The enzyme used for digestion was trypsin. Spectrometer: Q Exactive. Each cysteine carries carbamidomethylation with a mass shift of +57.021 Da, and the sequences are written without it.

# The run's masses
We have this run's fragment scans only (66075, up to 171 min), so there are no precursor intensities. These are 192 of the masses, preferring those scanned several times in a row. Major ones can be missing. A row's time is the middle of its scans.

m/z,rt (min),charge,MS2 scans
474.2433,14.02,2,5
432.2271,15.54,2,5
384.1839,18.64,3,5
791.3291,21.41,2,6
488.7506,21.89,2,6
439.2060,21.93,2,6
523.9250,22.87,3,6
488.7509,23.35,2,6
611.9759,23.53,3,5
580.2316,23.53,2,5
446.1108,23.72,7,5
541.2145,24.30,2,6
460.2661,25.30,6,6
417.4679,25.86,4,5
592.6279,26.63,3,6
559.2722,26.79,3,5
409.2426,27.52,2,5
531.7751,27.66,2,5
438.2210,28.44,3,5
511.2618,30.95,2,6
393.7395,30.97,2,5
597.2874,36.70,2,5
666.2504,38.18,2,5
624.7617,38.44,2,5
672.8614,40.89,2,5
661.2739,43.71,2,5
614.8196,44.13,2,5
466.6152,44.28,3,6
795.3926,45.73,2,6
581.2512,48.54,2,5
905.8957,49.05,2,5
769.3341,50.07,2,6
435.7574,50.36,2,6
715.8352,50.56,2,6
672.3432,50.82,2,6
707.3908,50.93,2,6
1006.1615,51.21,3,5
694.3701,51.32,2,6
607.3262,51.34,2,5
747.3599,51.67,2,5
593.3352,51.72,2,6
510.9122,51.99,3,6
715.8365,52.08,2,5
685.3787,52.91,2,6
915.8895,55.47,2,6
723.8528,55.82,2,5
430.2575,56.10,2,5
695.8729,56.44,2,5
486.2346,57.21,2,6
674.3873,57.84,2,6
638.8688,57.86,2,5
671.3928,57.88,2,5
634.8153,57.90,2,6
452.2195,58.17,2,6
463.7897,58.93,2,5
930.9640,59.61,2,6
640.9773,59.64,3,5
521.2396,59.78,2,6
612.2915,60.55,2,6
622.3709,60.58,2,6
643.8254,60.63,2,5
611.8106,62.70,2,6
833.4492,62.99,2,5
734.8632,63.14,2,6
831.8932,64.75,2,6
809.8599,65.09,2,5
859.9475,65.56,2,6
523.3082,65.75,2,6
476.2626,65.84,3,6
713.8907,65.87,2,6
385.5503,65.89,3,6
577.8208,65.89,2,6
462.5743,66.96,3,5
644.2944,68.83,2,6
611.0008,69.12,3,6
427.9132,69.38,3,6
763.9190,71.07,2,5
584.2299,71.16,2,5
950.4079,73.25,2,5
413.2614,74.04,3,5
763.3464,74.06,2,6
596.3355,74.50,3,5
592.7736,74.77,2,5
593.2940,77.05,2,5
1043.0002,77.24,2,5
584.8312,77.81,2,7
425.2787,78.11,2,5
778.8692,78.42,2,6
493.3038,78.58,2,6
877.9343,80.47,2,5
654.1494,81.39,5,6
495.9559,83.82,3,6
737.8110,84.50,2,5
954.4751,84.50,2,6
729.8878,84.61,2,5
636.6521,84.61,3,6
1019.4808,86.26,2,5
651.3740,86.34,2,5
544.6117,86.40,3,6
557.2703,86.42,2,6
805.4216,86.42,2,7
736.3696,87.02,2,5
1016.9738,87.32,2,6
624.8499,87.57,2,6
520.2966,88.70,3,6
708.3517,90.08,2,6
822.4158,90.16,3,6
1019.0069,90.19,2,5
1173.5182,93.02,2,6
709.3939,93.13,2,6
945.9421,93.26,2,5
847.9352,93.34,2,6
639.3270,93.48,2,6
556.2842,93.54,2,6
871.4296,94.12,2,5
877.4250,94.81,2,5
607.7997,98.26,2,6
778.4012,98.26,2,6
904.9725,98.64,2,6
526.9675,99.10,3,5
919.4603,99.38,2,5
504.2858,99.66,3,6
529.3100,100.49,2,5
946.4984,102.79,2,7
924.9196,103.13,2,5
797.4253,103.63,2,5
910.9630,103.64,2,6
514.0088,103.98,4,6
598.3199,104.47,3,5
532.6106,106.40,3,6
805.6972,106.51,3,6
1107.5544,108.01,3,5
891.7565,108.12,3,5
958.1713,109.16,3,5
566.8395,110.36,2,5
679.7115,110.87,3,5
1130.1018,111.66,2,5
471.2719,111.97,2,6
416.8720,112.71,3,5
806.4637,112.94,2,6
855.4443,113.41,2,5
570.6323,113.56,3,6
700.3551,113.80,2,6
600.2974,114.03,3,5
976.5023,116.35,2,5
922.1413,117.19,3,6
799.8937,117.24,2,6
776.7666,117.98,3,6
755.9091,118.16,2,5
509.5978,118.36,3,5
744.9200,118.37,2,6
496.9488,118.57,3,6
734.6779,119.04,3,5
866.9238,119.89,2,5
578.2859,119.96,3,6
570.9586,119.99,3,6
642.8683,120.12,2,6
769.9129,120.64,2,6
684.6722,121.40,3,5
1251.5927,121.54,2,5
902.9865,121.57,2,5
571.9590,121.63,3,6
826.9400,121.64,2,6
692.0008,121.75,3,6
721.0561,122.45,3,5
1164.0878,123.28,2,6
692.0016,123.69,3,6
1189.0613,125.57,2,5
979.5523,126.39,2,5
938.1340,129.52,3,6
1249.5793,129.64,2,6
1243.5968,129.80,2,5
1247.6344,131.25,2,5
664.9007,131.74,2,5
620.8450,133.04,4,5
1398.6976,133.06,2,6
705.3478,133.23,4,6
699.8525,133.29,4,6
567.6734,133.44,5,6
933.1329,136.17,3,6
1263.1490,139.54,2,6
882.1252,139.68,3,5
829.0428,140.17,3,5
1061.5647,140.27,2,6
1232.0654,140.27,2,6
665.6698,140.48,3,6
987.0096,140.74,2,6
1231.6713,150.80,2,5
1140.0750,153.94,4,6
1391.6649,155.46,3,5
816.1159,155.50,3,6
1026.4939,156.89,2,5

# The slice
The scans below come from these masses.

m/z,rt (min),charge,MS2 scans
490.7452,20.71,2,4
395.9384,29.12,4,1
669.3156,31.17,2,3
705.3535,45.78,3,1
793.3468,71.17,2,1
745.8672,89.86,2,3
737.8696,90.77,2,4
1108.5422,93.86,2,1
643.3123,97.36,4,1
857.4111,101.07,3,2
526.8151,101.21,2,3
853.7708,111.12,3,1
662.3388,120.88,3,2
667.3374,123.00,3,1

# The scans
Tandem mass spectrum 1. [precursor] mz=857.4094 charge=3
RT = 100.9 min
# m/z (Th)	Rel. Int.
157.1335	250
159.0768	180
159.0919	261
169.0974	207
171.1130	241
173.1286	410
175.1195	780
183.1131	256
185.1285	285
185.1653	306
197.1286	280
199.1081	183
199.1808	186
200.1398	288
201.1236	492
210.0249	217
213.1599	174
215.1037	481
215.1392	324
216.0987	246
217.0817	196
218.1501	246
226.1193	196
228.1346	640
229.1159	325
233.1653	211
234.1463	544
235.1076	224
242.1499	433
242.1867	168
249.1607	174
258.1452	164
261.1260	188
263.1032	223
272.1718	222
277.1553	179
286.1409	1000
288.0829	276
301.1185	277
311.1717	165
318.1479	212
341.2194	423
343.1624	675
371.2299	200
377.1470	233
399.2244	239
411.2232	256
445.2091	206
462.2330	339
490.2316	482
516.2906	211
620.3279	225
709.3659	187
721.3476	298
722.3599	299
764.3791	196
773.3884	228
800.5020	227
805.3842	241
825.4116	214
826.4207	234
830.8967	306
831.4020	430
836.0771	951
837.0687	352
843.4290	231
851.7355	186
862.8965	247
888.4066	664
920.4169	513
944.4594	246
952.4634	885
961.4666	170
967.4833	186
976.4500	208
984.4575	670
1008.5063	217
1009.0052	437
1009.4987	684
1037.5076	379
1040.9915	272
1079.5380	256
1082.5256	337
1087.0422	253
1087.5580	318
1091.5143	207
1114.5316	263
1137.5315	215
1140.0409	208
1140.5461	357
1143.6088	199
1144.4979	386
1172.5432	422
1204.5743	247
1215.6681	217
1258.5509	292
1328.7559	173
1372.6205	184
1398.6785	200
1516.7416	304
Peptide matches:
1. GGLDFLKDDENINSQPFMRW(diox)R, probability 15%
2. GGLDFLKDDENINSQPFM(diox)RWR, probability 15%
Peak labels for the first candidate: 175.1195 y1+; 805.3842 y12++; 862.8965 y13++; 920.4169 y14++; 984.4575 y15++; 1040.9915 y16++; 1114.5316 y17++; 228.1346 b3+; 343.1624 b4+; 490.2316 b5+; 961.4666 b9+; 200.1398 a3+; 462.2330 a5+; 851.7355 p-NH3+++; 159.0919 immonium W

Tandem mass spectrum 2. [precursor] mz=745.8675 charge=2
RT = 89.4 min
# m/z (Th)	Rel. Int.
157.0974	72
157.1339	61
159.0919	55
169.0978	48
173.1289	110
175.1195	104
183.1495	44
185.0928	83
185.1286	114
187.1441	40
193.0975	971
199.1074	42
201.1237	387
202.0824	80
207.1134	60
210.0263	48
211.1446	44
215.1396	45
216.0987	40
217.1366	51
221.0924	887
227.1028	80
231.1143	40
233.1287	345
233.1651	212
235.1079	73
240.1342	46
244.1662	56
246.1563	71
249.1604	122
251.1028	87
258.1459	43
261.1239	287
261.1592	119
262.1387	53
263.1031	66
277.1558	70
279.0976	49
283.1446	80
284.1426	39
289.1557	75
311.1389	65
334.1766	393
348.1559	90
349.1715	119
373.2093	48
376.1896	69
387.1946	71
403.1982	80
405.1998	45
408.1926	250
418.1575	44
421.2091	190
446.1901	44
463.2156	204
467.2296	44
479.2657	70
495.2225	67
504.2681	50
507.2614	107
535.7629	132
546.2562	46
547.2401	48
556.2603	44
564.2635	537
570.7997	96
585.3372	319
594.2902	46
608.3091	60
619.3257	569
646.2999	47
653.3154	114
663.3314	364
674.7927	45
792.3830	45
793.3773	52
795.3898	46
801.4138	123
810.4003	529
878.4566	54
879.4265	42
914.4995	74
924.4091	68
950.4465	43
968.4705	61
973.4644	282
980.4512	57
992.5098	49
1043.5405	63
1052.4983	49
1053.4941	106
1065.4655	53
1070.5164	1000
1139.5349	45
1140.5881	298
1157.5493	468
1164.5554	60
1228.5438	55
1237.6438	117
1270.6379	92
Peptide matches: no confident match

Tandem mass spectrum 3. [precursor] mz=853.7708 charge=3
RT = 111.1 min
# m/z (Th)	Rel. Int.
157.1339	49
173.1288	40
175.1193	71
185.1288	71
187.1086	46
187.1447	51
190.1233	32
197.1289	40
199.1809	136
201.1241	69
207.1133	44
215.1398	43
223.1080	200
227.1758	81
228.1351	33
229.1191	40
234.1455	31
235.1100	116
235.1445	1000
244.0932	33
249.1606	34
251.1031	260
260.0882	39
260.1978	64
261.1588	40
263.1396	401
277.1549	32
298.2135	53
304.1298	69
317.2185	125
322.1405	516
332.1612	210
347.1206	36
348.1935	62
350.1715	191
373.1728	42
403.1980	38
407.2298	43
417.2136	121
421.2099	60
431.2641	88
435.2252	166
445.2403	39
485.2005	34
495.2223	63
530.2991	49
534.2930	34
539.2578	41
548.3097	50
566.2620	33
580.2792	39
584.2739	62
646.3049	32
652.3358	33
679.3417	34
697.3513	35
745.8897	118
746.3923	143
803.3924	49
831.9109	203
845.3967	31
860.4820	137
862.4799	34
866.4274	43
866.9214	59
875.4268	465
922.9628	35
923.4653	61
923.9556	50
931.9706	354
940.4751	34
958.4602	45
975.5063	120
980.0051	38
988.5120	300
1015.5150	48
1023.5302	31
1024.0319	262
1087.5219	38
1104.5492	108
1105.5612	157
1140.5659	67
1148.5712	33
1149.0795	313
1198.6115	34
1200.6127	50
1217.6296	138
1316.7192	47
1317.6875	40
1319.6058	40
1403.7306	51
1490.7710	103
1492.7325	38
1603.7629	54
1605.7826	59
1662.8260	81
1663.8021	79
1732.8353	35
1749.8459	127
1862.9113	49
Peptide matches:
1. YVSYALLSGDSSVLEDRCLNGLK, probability 99%
Peak labels: 260.1978 y2+; 317.2185 y3+; 431.2641 y4+; 860.4820 y7+; 975.5063 y8+; 1104.5492 y9+; 1217.6296 y10+; 1403.7306 y12+; 1490.7710 y13+; 745.8897 y13++; 1605.7826 y14+; 803.3924 y14++; 1662.8260 y15+; 831.9109 y15++; 1749.8459 y16+; 875.4268 y16++; 931.9706 y17++; 988.5120 y18++; 1024.0319 y19++; 1105.5612 y20++; 1149.0795 y21++; 1198.6115 y22++; 263.1396 b2+; 350.1715 b3+; 584.2739 b5+; 697.3513 b6+; 1087.5219 y9-NH3+; 1200.6127 y10-NH3+; 1732.8353 y16-NH3+; 866.4274 y16-H2O++; 866.9214 y16-NH3++; 922.9628 y17-H2O++; 923.4653 y17-NH3++; 980.0051 y18-NH3++; 1015.5150 y19-NH3++; 1140.5659 y21-NH3++; 332.1612 b3-H2O+; 495.2223 b4-H2O+; 566.2620 b5-H2O+; 679.3417 b6-H2O+; 235.1445 a2+; 157.1339 internal AL-CO; 173.1288 internal LS-CO; 185.1288 internal AL; 187.1086 internal VS; 199.1809 internal LL-CO; 201.1241 internal LS; 207.1133 internal YA-CO; 223.1080 internal SY-CO; 227.1758 internal LL; 228.1351 internal LN; 235.1100 internal YA; 251.1031 internal SY; 260.0882 internal SGD; 298.2135 internal ALL; 304.1298 internal SYA-H2O; 322.1405 internal SYA; 347.1206 internal SGDS; 348.1935 internal YAL; 373.1728 internal LSGD; 421.2099 internal VSYA; 435.2252 internal SYAL; 746.3923 y13++ M+1

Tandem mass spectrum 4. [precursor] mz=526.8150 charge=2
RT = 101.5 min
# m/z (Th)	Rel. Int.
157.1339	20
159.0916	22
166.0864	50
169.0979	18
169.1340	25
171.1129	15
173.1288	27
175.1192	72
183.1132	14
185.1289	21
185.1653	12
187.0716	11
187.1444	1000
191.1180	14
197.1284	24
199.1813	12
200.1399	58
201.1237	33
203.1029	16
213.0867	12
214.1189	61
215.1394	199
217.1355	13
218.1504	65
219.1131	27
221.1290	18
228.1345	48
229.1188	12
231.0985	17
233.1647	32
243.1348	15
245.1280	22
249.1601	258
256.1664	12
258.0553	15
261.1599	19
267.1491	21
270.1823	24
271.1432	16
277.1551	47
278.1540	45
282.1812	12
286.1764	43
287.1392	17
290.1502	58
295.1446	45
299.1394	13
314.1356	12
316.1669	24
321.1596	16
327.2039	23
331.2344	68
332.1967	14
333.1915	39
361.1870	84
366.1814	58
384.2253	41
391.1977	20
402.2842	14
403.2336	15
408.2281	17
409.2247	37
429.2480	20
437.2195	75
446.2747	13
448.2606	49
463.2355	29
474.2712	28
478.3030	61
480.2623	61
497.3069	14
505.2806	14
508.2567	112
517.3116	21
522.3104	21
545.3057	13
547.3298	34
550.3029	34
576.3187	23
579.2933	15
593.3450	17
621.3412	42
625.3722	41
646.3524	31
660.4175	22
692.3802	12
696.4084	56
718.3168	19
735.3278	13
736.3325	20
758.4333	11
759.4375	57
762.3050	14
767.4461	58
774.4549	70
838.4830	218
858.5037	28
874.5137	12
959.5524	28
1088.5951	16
Peptide matches:
1. TIAAAFFIAK, probability 99%
Peak labels: 218.1504 y2+; 331.2344 y3+; 478.3030 y4+; 625.3722 y5+; 696.4084 y6+; 767.4461 y7+; 384.2253 y7++; 838.4830 y8+; 215.1394 b2+; 286.1764 b3+; 200.1399 y2-H2O+; 201.1237 y2-NH3+; 197.1284 b2-H2O+; 187.1444 a2+; 157.1339 internal IA-CO; 185.1289 internal IA; 191.1180 internal AF-CO; 214.1189 internal AAA; 219.1131 internal AF; 233.1647 internal FI-CO; 256.1664 internal IAA; 261.1599 internal FI; 267.1491 internal FF-CO; 290.1502 internal AAF; 295.1446 internal FF; 327.2039 internal IAAA; 332.1967 internal FIA; 361.1870 internal AAAF; 366.1814 internal AFF; 408.2281 internal FFI; 437.2195 internal AAFF

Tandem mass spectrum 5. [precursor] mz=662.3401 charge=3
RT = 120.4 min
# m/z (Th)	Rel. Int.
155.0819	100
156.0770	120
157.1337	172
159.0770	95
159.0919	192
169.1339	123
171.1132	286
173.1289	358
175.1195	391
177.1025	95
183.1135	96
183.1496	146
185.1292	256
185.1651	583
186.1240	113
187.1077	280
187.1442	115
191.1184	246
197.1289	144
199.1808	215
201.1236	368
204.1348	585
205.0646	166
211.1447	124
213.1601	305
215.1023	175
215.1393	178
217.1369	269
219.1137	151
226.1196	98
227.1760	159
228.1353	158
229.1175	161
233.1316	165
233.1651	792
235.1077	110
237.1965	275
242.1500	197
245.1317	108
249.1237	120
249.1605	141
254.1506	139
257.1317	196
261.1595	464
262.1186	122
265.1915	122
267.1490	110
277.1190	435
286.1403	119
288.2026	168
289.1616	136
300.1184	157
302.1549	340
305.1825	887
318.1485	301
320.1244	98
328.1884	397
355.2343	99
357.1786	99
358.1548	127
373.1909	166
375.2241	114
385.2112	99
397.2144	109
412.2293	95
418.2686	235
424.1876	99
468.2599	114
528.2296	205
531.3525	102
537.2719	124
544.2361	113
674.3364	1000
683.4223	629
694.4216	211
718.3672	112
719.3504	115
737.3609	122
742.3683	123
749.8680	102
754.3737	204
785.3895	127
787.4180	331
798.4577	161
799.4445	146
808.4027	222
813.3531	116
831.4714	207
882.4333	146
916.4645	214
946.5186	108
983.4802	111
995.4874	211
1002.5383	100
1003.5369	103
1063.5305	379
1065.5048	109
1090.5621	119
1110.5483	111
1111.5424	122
Peptide matches:
1. LAMIAFGGMMQ(deam)HYLLTGK as its M+2 isotope, probability 55%
2. LAMIAFGGMMQHYLLTGK as its M+3 isotope, probability 25%
Peak labels for the first candidate: 204.1348 y2+; 305.1825 y3+; 418.2686 y4+; 531.3525 y5+; 694.4216 y6+; 831.4714 y7+; 742.3683 y13++; 185.1292 b2+; 186.1240 y2-H2O+; 187.1077 y2-NH3+; 201.1236 y4-NH3++; 537.2719 y9-H2O++; 157.1337 a2+

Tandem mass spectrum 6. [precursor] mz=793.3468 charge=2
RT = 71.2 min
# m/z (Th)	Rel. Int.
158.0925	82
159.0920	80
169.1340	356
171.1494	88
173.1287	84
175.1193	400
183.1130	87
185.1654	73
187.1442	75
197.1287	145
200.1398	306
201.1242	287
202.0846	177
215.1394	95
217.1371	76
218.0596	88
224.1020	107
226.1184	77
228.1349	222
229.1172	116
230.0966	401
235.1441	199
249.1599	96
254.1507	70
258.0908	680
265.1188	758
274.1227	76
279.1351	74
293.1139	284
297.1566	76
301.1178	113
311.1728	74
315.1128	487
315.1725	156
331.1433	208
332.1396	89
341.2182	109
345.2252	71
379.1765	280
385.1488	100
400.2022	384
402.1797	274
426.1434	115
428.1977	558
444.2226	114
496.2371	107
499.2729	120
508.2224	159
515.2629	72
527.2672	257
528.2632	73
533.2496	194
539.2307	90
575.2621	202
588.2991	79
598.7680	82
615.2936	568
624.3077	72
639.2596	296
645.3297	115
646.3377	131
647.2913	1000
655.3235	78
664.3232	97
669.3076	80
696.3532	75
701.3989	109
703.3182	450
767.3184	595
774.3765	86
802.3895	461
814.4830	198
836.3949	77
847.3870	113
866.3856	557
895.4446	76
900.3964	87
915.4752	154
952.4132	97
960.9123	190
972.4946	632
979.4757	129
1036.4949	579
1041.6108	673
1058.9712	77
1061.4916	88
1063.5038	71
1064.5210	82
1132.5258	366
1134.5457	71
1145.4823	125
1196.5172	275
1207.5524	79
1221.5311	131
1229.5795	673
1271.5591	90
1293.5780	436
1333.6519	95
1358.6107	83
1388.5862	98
Peptide matches:
1. YEPCGLVQMEGM(ox)R, probability 99%
Peak labels: 175.1193 y1+; 379.1765 y3+; 508.2224 y4+; 639.2596 y5+; 767.3184 y6+; 866.3856 y7+; 979.4757 y8+; 1036.4949 y9+; 1196.5172 y10+; 598.7680 y10++; 1293.5780 y11+; 647.2913 y11++; 293.1139 b2+; 158.0925 y1-NH3+; 444.2226 y4-CH4SO+; 575.2621 y5-CH4SO+; 703.3182 y6-CH4SO+; 802.3895 y7-CH4SO+; 915.4752 y8-CH4SO+; 972.4946 y9-CH4SO+; 1132.5258 y10-CH4SO+; 1229.5795 y11-CH4SO+; 615.2936 y11-CH4SO++; 265.1188 a2+; 315.1128 internal PCG; 331.1433 internal CGL; 341.2182 internal LVQ; 428.1977 internal PCGL; 527.2672 internal PCGLV; 655.3235 internal PCGLVQ

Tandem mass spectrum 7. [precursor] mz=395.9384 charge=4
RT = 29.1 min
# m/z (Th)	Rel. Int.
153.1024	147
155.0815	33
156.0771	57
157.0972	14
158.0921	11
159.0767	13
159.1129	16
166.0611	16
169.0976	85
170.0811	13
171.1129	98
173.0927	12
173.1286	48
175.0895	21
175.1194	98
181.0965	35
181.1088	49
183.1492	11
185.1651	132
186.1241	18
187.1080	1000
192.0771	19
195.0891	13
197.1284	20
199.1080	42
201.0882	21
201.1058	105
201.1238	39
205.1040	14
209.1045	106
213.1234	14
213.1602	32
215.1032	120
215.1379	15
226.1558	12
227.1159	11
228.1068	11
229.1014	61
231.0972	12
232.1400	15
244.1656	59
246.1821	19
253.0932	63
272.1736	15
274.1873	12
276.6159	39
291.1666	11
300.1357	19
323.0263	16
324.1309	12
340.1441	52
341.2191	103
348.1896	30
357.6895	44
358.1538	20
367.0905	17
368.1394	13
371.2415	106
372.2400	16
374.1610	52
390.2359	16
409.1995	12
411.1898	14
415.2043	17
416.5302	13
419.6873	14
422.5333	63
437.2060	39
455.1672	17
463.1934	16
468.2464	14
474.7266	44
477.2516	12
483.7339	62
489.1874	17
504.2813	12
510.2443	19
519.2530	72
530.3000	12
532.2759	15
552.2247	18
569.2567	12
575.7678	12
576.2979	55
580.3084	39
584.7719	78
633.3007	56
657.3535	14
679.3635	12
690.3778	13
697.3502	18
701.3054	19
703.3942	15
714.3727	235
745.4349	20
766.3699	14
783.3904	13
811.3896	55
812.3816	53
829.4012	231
Peptide matches:
1. DVTPMAHN(deam)GCRPPK, probability 99%
Peak labels: 244.1656 y2+; 341.2191 y3+; 171.1129 y3++; 657.3535 y5+; 714.3727 y6+; 357.6895 y6++; 829.4012 y7+; 415.2043 y7++; 483.7339 y8++; 519.2530 y9++; 584.7719 y10++; 633.3007 y11++; 422.5333 y11+++; 215.1032 b2+; 226.1558 y2-H2O+; 697.3502 y6-NH3+; 812.3816 y7-NH3+; 187.1080 a2+; 173.1286 internal VT-CO; 181.0965 internal TP-H2O; 181.1088 internal AH-CO; 199.1080 internal TP; 201.1058 internal PM-CO; 201.1238 internal VT; 209.1045 internal AH; 229.1014 internal PM; 253.0932 internal HN(deam); 300.1357 internal PMA; 324.1309 internal AHN(deam); 340.1441 internal MAH; 374.1610 internal GCR; 489.1874 internal N(deam)GCR; 552.2247 internal PMAHN(deam)

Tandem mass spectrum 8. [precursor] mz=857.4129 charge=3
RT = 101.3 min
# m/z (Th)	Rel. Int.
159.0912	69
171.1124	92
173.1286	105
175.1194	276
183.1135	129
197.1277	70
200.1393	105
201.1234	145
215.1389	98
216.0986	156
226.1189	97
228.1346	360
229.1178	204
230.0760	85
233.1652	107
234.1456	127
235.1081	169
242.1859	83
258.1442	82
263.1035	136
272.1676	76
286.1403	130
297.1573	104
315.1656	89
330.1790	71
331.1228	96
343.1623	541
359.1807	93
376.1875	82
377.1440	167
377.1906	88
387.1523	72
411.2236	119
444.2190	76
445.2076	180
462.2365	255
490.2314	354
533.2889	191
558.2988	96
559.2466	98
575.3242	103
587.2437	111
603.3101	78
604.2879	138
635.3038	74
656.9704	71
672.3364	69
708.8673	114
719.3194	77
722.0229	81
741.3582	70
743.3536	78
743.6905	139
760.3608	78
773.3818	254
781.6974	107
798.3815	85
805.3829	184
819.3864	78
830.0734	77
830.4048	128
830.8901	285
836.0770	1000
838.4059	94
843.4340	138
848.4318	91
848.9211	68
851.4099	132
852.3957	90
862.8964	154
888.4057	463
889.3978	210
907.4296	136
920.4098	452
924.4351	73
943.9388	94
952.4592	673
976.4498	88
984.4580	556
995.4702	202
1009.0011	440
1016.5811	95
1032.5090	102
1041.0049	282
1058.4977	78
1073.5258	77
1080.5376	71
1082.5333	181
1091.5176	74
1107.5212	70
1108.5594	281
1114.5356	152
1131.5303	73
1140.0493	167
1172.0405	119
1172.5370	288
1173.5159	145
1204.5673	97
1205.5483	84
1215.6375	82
Peptide matches:
1. GGLDFLKDDENINSQPFM(ox)RW(ox)R, probability 75%
2. GGLDFLKDDENINSQP(ox)FMRW(ox)R, probability 10%
Peak labels for the first candidate: 175.1194 y1+; 377.1906 y2+; 805.3829 y12++; 862.8964 y13++; 920.4098 y14++; 984.4580 y15++; 1041.0049 y16++; 1114.5356 y17++; 1172.0405 y18++; 781.6974 y18+++; 838.4059 y20+++; 228.1346 b3+; 343.1623 b4+; 490.2314 b5+; 603.3101 b6+; 359.1807 y2-H2O+; 907.4296 y6-NH3+; 773.3818 y12-CH4SO++; 888.4057 y14-CH4SO++; 952.4592 y15-CH4SO++; 1009.0011 y16-CH4SO++; 1082.5333 y17-CH4SO++; 1140.0493 y18-CH4SO++; 200.1393 a3+; 315.1656 a4+; 462.2365 a5+; 575.3242 a6+; 836.0770 p-CH4SO+++; 851.4099 p-H2O+++; 286.1403 internal GLD; 376.1875 internal LDF; 159.0912 immonium W; 1172.5370 y18++ M+1

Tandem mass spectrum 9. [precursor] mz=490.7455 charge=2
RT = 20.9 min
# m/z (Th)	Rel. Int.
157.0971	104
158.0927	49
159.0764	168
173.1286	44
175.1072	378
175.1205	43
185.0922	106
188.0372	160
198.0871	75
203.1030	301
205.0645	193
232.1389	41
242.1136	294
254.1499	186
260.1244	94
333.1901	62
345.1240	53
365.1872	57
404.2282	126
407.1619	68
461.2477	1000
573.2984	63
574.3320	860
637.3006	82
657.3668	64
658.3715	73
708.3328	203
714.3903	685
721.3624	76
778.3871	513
Peptide matches:
1. TTGM(ox)LGATGR, probability 99%
Peak labels: 175.1205 y1+; 232.1389 y2+; 333.1901 y3+; 404.2282 y4+; 461.2477 y5+; 574.3320 y6+; 721.3624 y7+; 778.3871 y8+; 203.1030 b2+; 260.1244 b3+; 407.1619 b4+; 158.0927 y1-NH3+; 657.3668 y7-CH4SO+; 714.3903 y8-CH4SO+; 185.0922 b2-H2O+; 242.1136 b3-H2O+; 175.1072 a2+; 159.0764 internal TG; 205.0645 internal GM(ox)

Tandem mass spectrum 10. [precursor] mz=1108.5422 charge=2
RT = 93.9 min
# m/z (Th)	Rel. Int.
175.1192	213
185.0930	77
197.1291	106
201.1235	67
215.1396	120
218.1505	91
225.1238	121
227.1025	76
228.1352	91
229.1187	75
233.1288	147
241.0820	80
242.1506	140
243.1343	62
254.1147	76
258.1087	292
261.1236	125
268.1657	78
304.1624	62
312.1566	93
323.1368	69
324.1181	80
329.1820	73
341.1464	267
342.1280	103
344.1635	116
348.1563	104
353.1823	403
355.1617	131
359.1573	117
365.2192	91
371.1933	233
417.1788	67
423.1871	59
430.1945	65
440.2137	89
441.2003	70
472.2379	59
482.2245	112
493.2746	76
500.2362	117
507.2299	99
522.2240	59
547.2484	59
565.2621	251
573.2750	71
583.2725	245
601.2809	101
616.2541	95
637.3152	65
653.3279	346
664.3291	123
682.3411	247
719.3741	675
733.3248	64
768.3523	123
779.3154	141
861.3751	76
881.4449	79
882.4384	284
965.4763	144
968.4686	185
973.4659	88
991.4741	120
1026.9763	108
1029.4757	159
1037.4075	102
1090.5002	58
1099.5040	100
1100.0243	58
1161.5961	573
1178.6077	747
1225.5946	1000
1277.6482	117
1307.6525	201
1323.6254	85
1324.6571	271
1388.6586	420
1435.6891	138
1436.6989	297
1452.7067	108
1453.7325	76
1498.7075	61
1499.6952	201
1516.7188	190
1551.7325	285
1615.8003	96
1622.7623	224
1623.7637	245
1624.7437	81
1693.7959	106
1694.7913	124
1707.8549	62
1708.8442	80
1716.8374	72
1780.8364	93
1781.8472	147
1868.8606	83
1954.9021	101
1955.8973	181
Peptide matches:
1. ELQETVQYPVM(ox)YPEQFAK, probability 99%
Peak labels: 218.1505 y2+; 365.2192 y3+; 493.2746 y4+; 719.3741 y6+; 882.4384 y7+; 1029.4757 y8+; 1225.5946 y10+; 1388.6586 y11+; 1516.7188 y12+; 1615.8003 y13+; 1716.8374 y14+; 243.1343 b2+; 371.1933 b3+; 500.2362 b4+; 601.2809 b5+; 991.4741 b8+; 201.1235 y2-NH3+; 965.4763 y8-CH4SO+; 1161.5961 y10-CH4SO+; 1324.6571 y11-CH4SO+; 1498.7075 y12-H2O+; 1499.6952 y12-NH3+; 225.1238 b2-H2O+; 353.1823 b3-H2O+; 482.2245 b4-H2O+; 583.2725 b5-H2O+; 682.3411 b6-H2O+; 973.4659 b8-H2O+; 215.1396 a2+; 472.2379 a4+; 1100.0243 p-NH3++; 329.1820 internal TVQ; 341.1464 internal QET-H2O; 344.1635 internal PVM(ox); 355.1617 internal PEQ; 359.1573 internal QET; 507.2299 internal YPVM(ox); 733.3248 internal PVM(ox)YPE

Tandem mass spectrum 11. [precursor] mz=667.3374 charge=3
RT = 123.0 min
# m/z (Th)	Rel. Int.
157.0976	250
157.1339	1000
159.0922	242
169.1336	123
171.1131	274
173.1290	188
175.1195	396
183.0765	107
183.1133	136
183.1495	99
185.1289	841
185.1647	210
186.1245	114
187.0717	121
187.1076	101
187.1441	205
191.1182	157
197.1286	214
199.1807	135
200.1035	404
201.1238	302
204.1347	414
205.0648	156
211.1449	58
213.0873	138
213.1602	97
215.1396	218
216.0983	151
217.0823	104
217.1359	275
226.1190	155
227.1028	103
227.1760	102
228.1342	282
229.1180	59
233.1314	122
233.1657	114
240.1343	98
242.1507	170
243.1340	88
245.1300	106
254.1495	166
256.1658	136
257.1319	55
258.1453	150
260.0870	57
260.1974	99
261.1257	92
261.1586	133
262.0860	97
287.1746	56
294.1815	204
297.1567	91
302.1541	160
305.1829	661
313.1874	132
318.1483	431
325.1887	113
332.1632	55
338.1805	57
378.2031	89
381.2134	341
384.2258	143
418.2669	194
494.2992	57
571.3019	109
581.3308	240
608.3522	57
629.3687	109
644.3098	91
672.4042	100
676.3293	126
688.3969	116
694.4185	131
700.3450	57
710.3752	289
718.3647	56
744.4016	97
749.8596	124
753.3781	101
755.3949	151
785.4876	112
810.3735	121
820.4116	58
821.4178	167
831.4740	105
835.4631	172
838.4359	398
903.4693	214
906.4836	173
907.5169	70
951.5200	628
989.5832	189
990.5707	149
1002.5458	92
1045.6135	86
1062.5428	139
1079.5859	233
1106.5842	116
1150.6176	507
Peptide matches:
1. LAMIAFGGMM(ox)QHYLLTGK as its M+2 isotope, probability 75%
2. LAMIAFGGM(ox)MQHYLLTGK as its M+2 isotope, probability 15%
Peak labels for the first candidate: 204.1347 y2+; 305.1829 y3+; 418.2669 y4+; 694.4185 y6+; 831.4740 y7+; 676.3293 y12++; 749.8596 y13++; 185.1289 b2+; 186.1245 y2-H2O+; 187.1076 y2-NH3+; 287.1746 y3-H2O+; 201.1238 y4-NH3++; 157.1339 a2+

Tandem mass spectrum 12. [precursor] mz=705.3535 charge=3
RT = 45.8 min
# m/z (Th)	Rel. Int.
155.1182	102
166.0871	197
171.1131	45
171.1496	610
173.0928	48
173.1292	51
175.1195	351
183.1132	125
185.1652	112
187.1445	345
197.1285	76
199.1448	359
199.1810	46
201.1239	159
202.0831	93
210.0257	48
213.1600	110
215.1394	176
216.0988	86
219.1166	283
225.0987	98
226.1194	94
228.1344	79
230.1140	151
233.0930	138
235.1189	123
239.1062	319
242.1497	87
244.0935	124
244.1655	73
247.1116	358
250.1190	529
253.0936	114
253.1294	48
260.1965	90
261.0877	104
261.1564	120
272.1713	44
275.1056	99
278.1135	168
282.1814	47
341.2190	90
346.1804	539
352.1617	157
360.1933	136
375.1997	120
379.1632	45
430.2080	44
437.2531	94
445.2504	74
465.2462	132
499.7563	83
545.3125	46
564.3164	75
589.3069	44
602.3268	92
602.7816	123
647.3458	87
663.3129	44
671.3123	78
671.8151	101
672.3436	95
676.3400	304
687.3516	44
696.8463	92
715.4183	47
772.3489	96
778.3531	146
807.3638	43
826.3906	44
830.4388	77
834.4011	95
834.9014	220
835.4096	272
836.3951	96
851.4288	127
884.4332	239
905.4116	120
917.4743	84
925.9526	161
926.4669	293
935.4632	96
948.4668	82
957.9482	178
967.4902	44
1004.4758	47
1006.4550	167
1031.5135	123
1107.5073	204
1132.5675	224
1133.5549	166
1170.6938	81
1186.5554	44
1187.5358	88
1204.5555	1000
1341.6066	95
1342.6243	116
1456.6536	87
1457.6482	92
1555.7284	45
Peptide matches: not identified

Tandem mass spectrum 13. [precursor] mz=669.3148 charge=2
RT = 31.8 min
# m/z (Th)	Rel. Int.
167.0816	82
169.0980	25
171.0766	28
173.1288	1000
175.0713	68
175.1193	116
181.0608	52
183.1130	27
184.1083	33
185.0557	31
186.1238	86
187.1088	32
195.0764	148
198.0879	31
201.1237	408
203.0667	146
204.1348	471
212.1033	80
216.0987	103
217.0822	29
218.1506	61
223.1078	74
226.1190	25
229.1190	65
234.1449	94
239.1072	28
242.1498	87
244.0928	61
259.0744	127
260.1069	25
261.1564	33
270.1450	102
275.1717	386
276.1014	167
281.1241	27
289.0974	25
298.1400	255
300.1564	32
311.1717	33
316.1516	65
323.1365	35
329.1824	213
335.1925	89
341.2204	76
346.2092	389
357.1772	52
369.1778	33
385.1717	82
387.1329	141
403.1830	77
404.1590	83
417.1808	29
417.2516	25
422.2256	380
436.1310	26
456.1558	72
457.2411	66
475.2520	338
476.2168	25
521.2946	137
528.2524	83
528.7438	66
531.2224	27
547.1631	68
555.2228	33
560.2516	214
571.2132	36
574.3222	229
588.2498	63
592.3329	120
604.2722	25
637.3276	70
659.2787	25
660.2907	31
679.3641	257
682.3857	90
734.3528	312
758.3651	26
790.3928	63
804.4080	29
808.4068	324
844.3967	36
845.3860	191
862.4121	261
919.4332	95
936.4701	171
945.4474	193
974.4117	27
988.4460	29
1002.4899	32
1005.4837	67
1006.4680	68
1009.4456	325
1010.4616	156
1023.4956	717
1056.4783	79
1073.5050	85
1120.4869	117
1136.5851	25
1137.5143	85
Peptide matches:
1. SLQM(ox)QCVEAAGK, probability 99%
Peak labels: 204.1348 y2+; 275.1717 y3+; 346.2092 y4+; 475.2520 y5+; 574.3222 y6+; 734.3528 y7+; 862.4121 y8+; 1009.4456 y9+; 1137.5143 y10+; 201.1237 b2+; 329.1824 b3+; 476.2168 b4+; 604.2722 b5+; 186.1238 y2-H2O+; 187.1088 y2-NH3+; 457.2411 y5-H2O+; 844.3967 y8-H2O+; 845.3860 y8-NH3+; 945.4474 y9-CH4SO+; 1073.5050 y10-CH4SO+; 1120.4869 y10-NH3+; 560.2516 y10-H2O++; 183.1130 b2-H2O+; 311.1717 b3-H2O+; 974.4117 b8-H2O+; 173.1288 a2+; 229.1190 internal VE; 242.1498 internal LQ; 260.1069 internal CV; 276.1014 internal QM(ox); 289.0974 internal QC; 300.1564 internal VEA; 404.1590 internal QM(ox)Q; 436.1310 internal M(ox)QC

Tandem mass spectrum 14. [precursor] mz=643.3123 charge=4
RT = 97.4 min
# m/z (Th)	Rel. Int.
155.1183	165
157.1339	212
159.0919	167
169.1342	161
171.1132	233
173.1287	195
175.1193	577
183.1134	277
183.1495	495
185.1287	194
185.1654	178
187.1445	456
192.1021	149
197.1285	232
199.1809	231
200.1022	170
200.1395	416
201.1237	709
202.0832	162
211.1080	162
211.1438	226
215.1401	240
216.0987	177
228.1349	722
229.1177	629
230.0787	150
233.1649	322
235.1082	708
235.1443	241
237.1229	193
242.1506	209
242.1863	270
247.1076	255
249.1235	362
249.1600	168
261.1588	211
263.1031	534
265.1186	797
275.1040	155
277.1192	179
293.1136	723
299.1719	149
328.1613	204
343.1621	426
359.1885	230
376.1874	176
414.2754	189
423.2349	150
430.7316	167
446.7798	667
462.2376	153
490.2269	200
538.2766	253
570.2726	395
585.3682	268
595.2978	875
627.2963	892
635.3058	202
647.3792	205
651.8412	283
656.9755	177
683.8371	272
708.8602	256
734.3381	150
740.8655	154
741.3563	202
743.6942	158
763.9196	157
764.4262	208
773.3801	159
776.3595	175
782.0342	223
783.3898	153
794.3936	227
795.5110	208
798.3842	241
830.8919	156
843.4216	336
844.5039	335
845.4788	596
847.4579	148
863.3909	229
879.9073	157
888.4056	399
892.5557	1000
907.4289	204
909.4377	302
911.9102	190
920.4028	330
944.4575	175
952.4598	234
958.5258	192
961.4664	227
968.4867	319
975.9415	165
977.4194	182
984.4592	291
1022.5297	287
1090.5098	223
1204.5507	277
Peptide matches:
1. GGLDFLKDDENINSQPFM(ox)RW(ox)R, probability 55%
2. GGLDFLKDDENINSQP(ox)FM(ox)RWR, probability 10%
3. GGLDFLKDDENINSQP(ox)FMRW(ox)R, probability 5%
Peak labels for the first candidate: 175.1193 y1+; 570.2726 y8++; 627.2963 y9++; 683.8371 y10++; 740.8655 y11++; 920.4028 y14++; 984.4592 y15++; 228.1349 b3+; 343.1621 b4+; 490.2269 b5+; 961.4664 b9+; 1090.5098 b10+; 1204.5507 b11+; 907.4289 y6-NH3+; 538.2766 y8-CH4SO++; 595.2978 y9-CH4SO++; 651.8412 y10-CH4SO++; 708.8602 y11-CH4SO++; 888.4056 y14-CH4SO++; 952.4598 y15-CH4SO++; 975.9415 y15-NH3++; 200.1395 a3+; 462.2376 a5+; 376.1874 internal LDF; 159.0919 immonium W

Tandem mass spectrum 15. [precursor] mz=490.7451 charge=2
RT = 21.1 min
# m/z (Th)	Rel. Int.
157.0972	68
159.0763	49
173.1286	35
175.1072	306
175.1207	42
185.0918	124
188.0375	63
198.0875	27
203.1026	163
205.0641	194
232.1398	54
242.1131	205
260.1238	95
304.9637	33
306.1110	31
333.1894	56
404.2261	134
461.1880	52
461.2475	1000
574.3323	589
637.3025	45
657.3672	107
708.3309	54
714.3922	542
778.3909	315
The same precursor as scan 9 and at about the same time. Shared peaks include that scan's b3+, y1+, y2+, y3+, y4+, y5+, y6+ and y8+.
Peptide matches:
1. TTGM(ox)LGATGR, probability 99%
Peak labels: 175.1207 y1+; 232.1398 y2+; 333.1894 y3+; 404.2261 y4+; 461.2475 y5+; 574.3323 y6+; 778.3909 y8+; 203.1026 b2+; 260.1238 b3+; 657.3672 y7-CH4SO+; 714.3922 y8-CH4SO+; 185.0918 b2-H2O+; 242.1131 b3-H2O+; 175.1072 a2+; 159.0763 internal TG; 205.0641 internal GM(ox); 306.1110 internal TGM(ox)

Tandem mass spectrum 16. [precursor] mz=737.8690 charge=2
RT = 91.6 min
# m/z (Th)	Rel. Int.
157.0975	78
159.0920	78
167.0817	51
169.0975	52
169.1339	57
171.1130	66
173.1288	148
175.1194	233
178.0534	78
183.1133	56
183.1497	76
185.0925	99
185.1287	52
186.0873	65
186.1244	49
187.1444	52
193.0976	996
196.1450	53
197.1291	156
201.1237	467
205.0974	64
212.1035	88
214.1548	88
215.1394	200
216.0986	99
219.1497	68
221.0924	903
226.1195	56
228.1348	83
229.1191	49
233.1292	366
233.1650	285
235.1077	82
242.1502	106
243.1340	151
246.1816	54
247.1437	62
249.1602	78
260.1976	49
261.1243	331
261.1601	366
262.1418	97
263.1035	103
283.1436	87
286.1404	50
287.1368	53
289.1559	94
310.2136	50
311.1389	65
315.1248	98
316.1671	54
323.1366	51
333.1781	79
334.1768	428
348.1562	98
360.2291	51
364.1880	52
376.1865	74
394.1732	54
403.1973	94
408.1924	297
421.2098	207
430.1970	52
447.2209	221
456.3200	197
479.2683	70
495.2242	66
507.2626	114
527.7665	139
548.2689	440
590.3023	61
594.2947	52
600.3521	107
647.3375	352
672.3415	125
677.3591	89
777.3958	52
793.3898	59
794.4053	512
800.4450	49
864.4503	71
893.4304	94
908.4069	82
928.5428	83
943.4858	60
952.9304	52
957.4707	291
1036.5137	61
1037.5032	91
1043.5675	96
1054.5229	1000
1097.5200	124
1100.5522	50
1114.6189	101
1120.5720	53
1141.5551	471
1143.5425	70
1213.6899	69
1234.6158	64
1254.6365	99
Peptide matches:
1. GYLSPYFVTNADK, probability 99%
Peak labels: 262.1418 y2+; 333.1781 y3+; 447.2209 y4+; 548.2689 y5+; 647.3375 y6+; 794.4053 y7+; 957.4707 y8+; 1054.5229 y9+; 527.7665 y9++; 1141.5551 y10+; 1254.6365 y11+; 221.0924 b2+; 334.1768 b3+; 421.2098 b4+; 430.1970 y4-NH3+; 1036.5137 y9-H2O+; 1037.5032 y9-NH3+; 316.1671 b3-H2O+; 403.1973 b4-H2O+; 193.0976 a2+; 157.0975 internal SP-CO; 167.0817 internal SP-H2O; 173.1288 internal LS-CO; 183.1133 internal LS-H2O; 185.0925 internal SP; 186.0873 internal NA; 201.1237 internal LS; 216.0986 internal TN; 219.1497 internal FV-CO; 233.1292 internal PY-CO; 247.1437 internal FV; 261.1243 internal PY; 283.1436 internal YF-CO; 287.1368 internal TNA; 311.1389 internal YF; 348.1562 internal SPY; 364.1880 internal YLS; 408.1924 internal PYF; 495.2242 internal SPYF; 507.2626 internal PYFV

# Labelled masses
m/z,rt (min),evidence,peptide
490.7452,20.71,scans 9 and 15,TTGM(ox)LGATGR
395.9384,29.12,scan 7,DVTPMAHN(deam)GCRPPK
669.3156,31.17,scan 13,SLQM(ox)QCVEAAGK
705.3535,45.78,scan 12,not assigned
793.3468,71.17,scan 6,YEPCGLVQMEGM(ox)R
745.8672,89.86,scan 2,not assigned
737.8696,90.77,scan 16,GYLSPYFVTNADK
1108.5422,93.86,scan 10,ELQETVQYPVM(ox)YPEQFAK
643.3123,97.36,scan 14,GGLDFLKDDENINSQPFM(ox)RW(ox)R (uncertain)
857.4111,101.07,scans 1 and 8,GGLDFLKDDENINSQPFM(ox)RW(ox)R (site uncertain)
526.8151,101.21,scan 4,TIAAAFFIAK
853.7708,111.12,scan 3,YVSYALLSGDSSVLEDRCLNGLK
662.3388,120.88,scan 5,LAMIAFGGMMQ(deam)HYLLTGK as its M+2 isotope (uncertain)
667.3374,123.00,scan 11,LAMIAFGGMM(ox)QHYLLTGK as its M+2 isotope (site uncertain)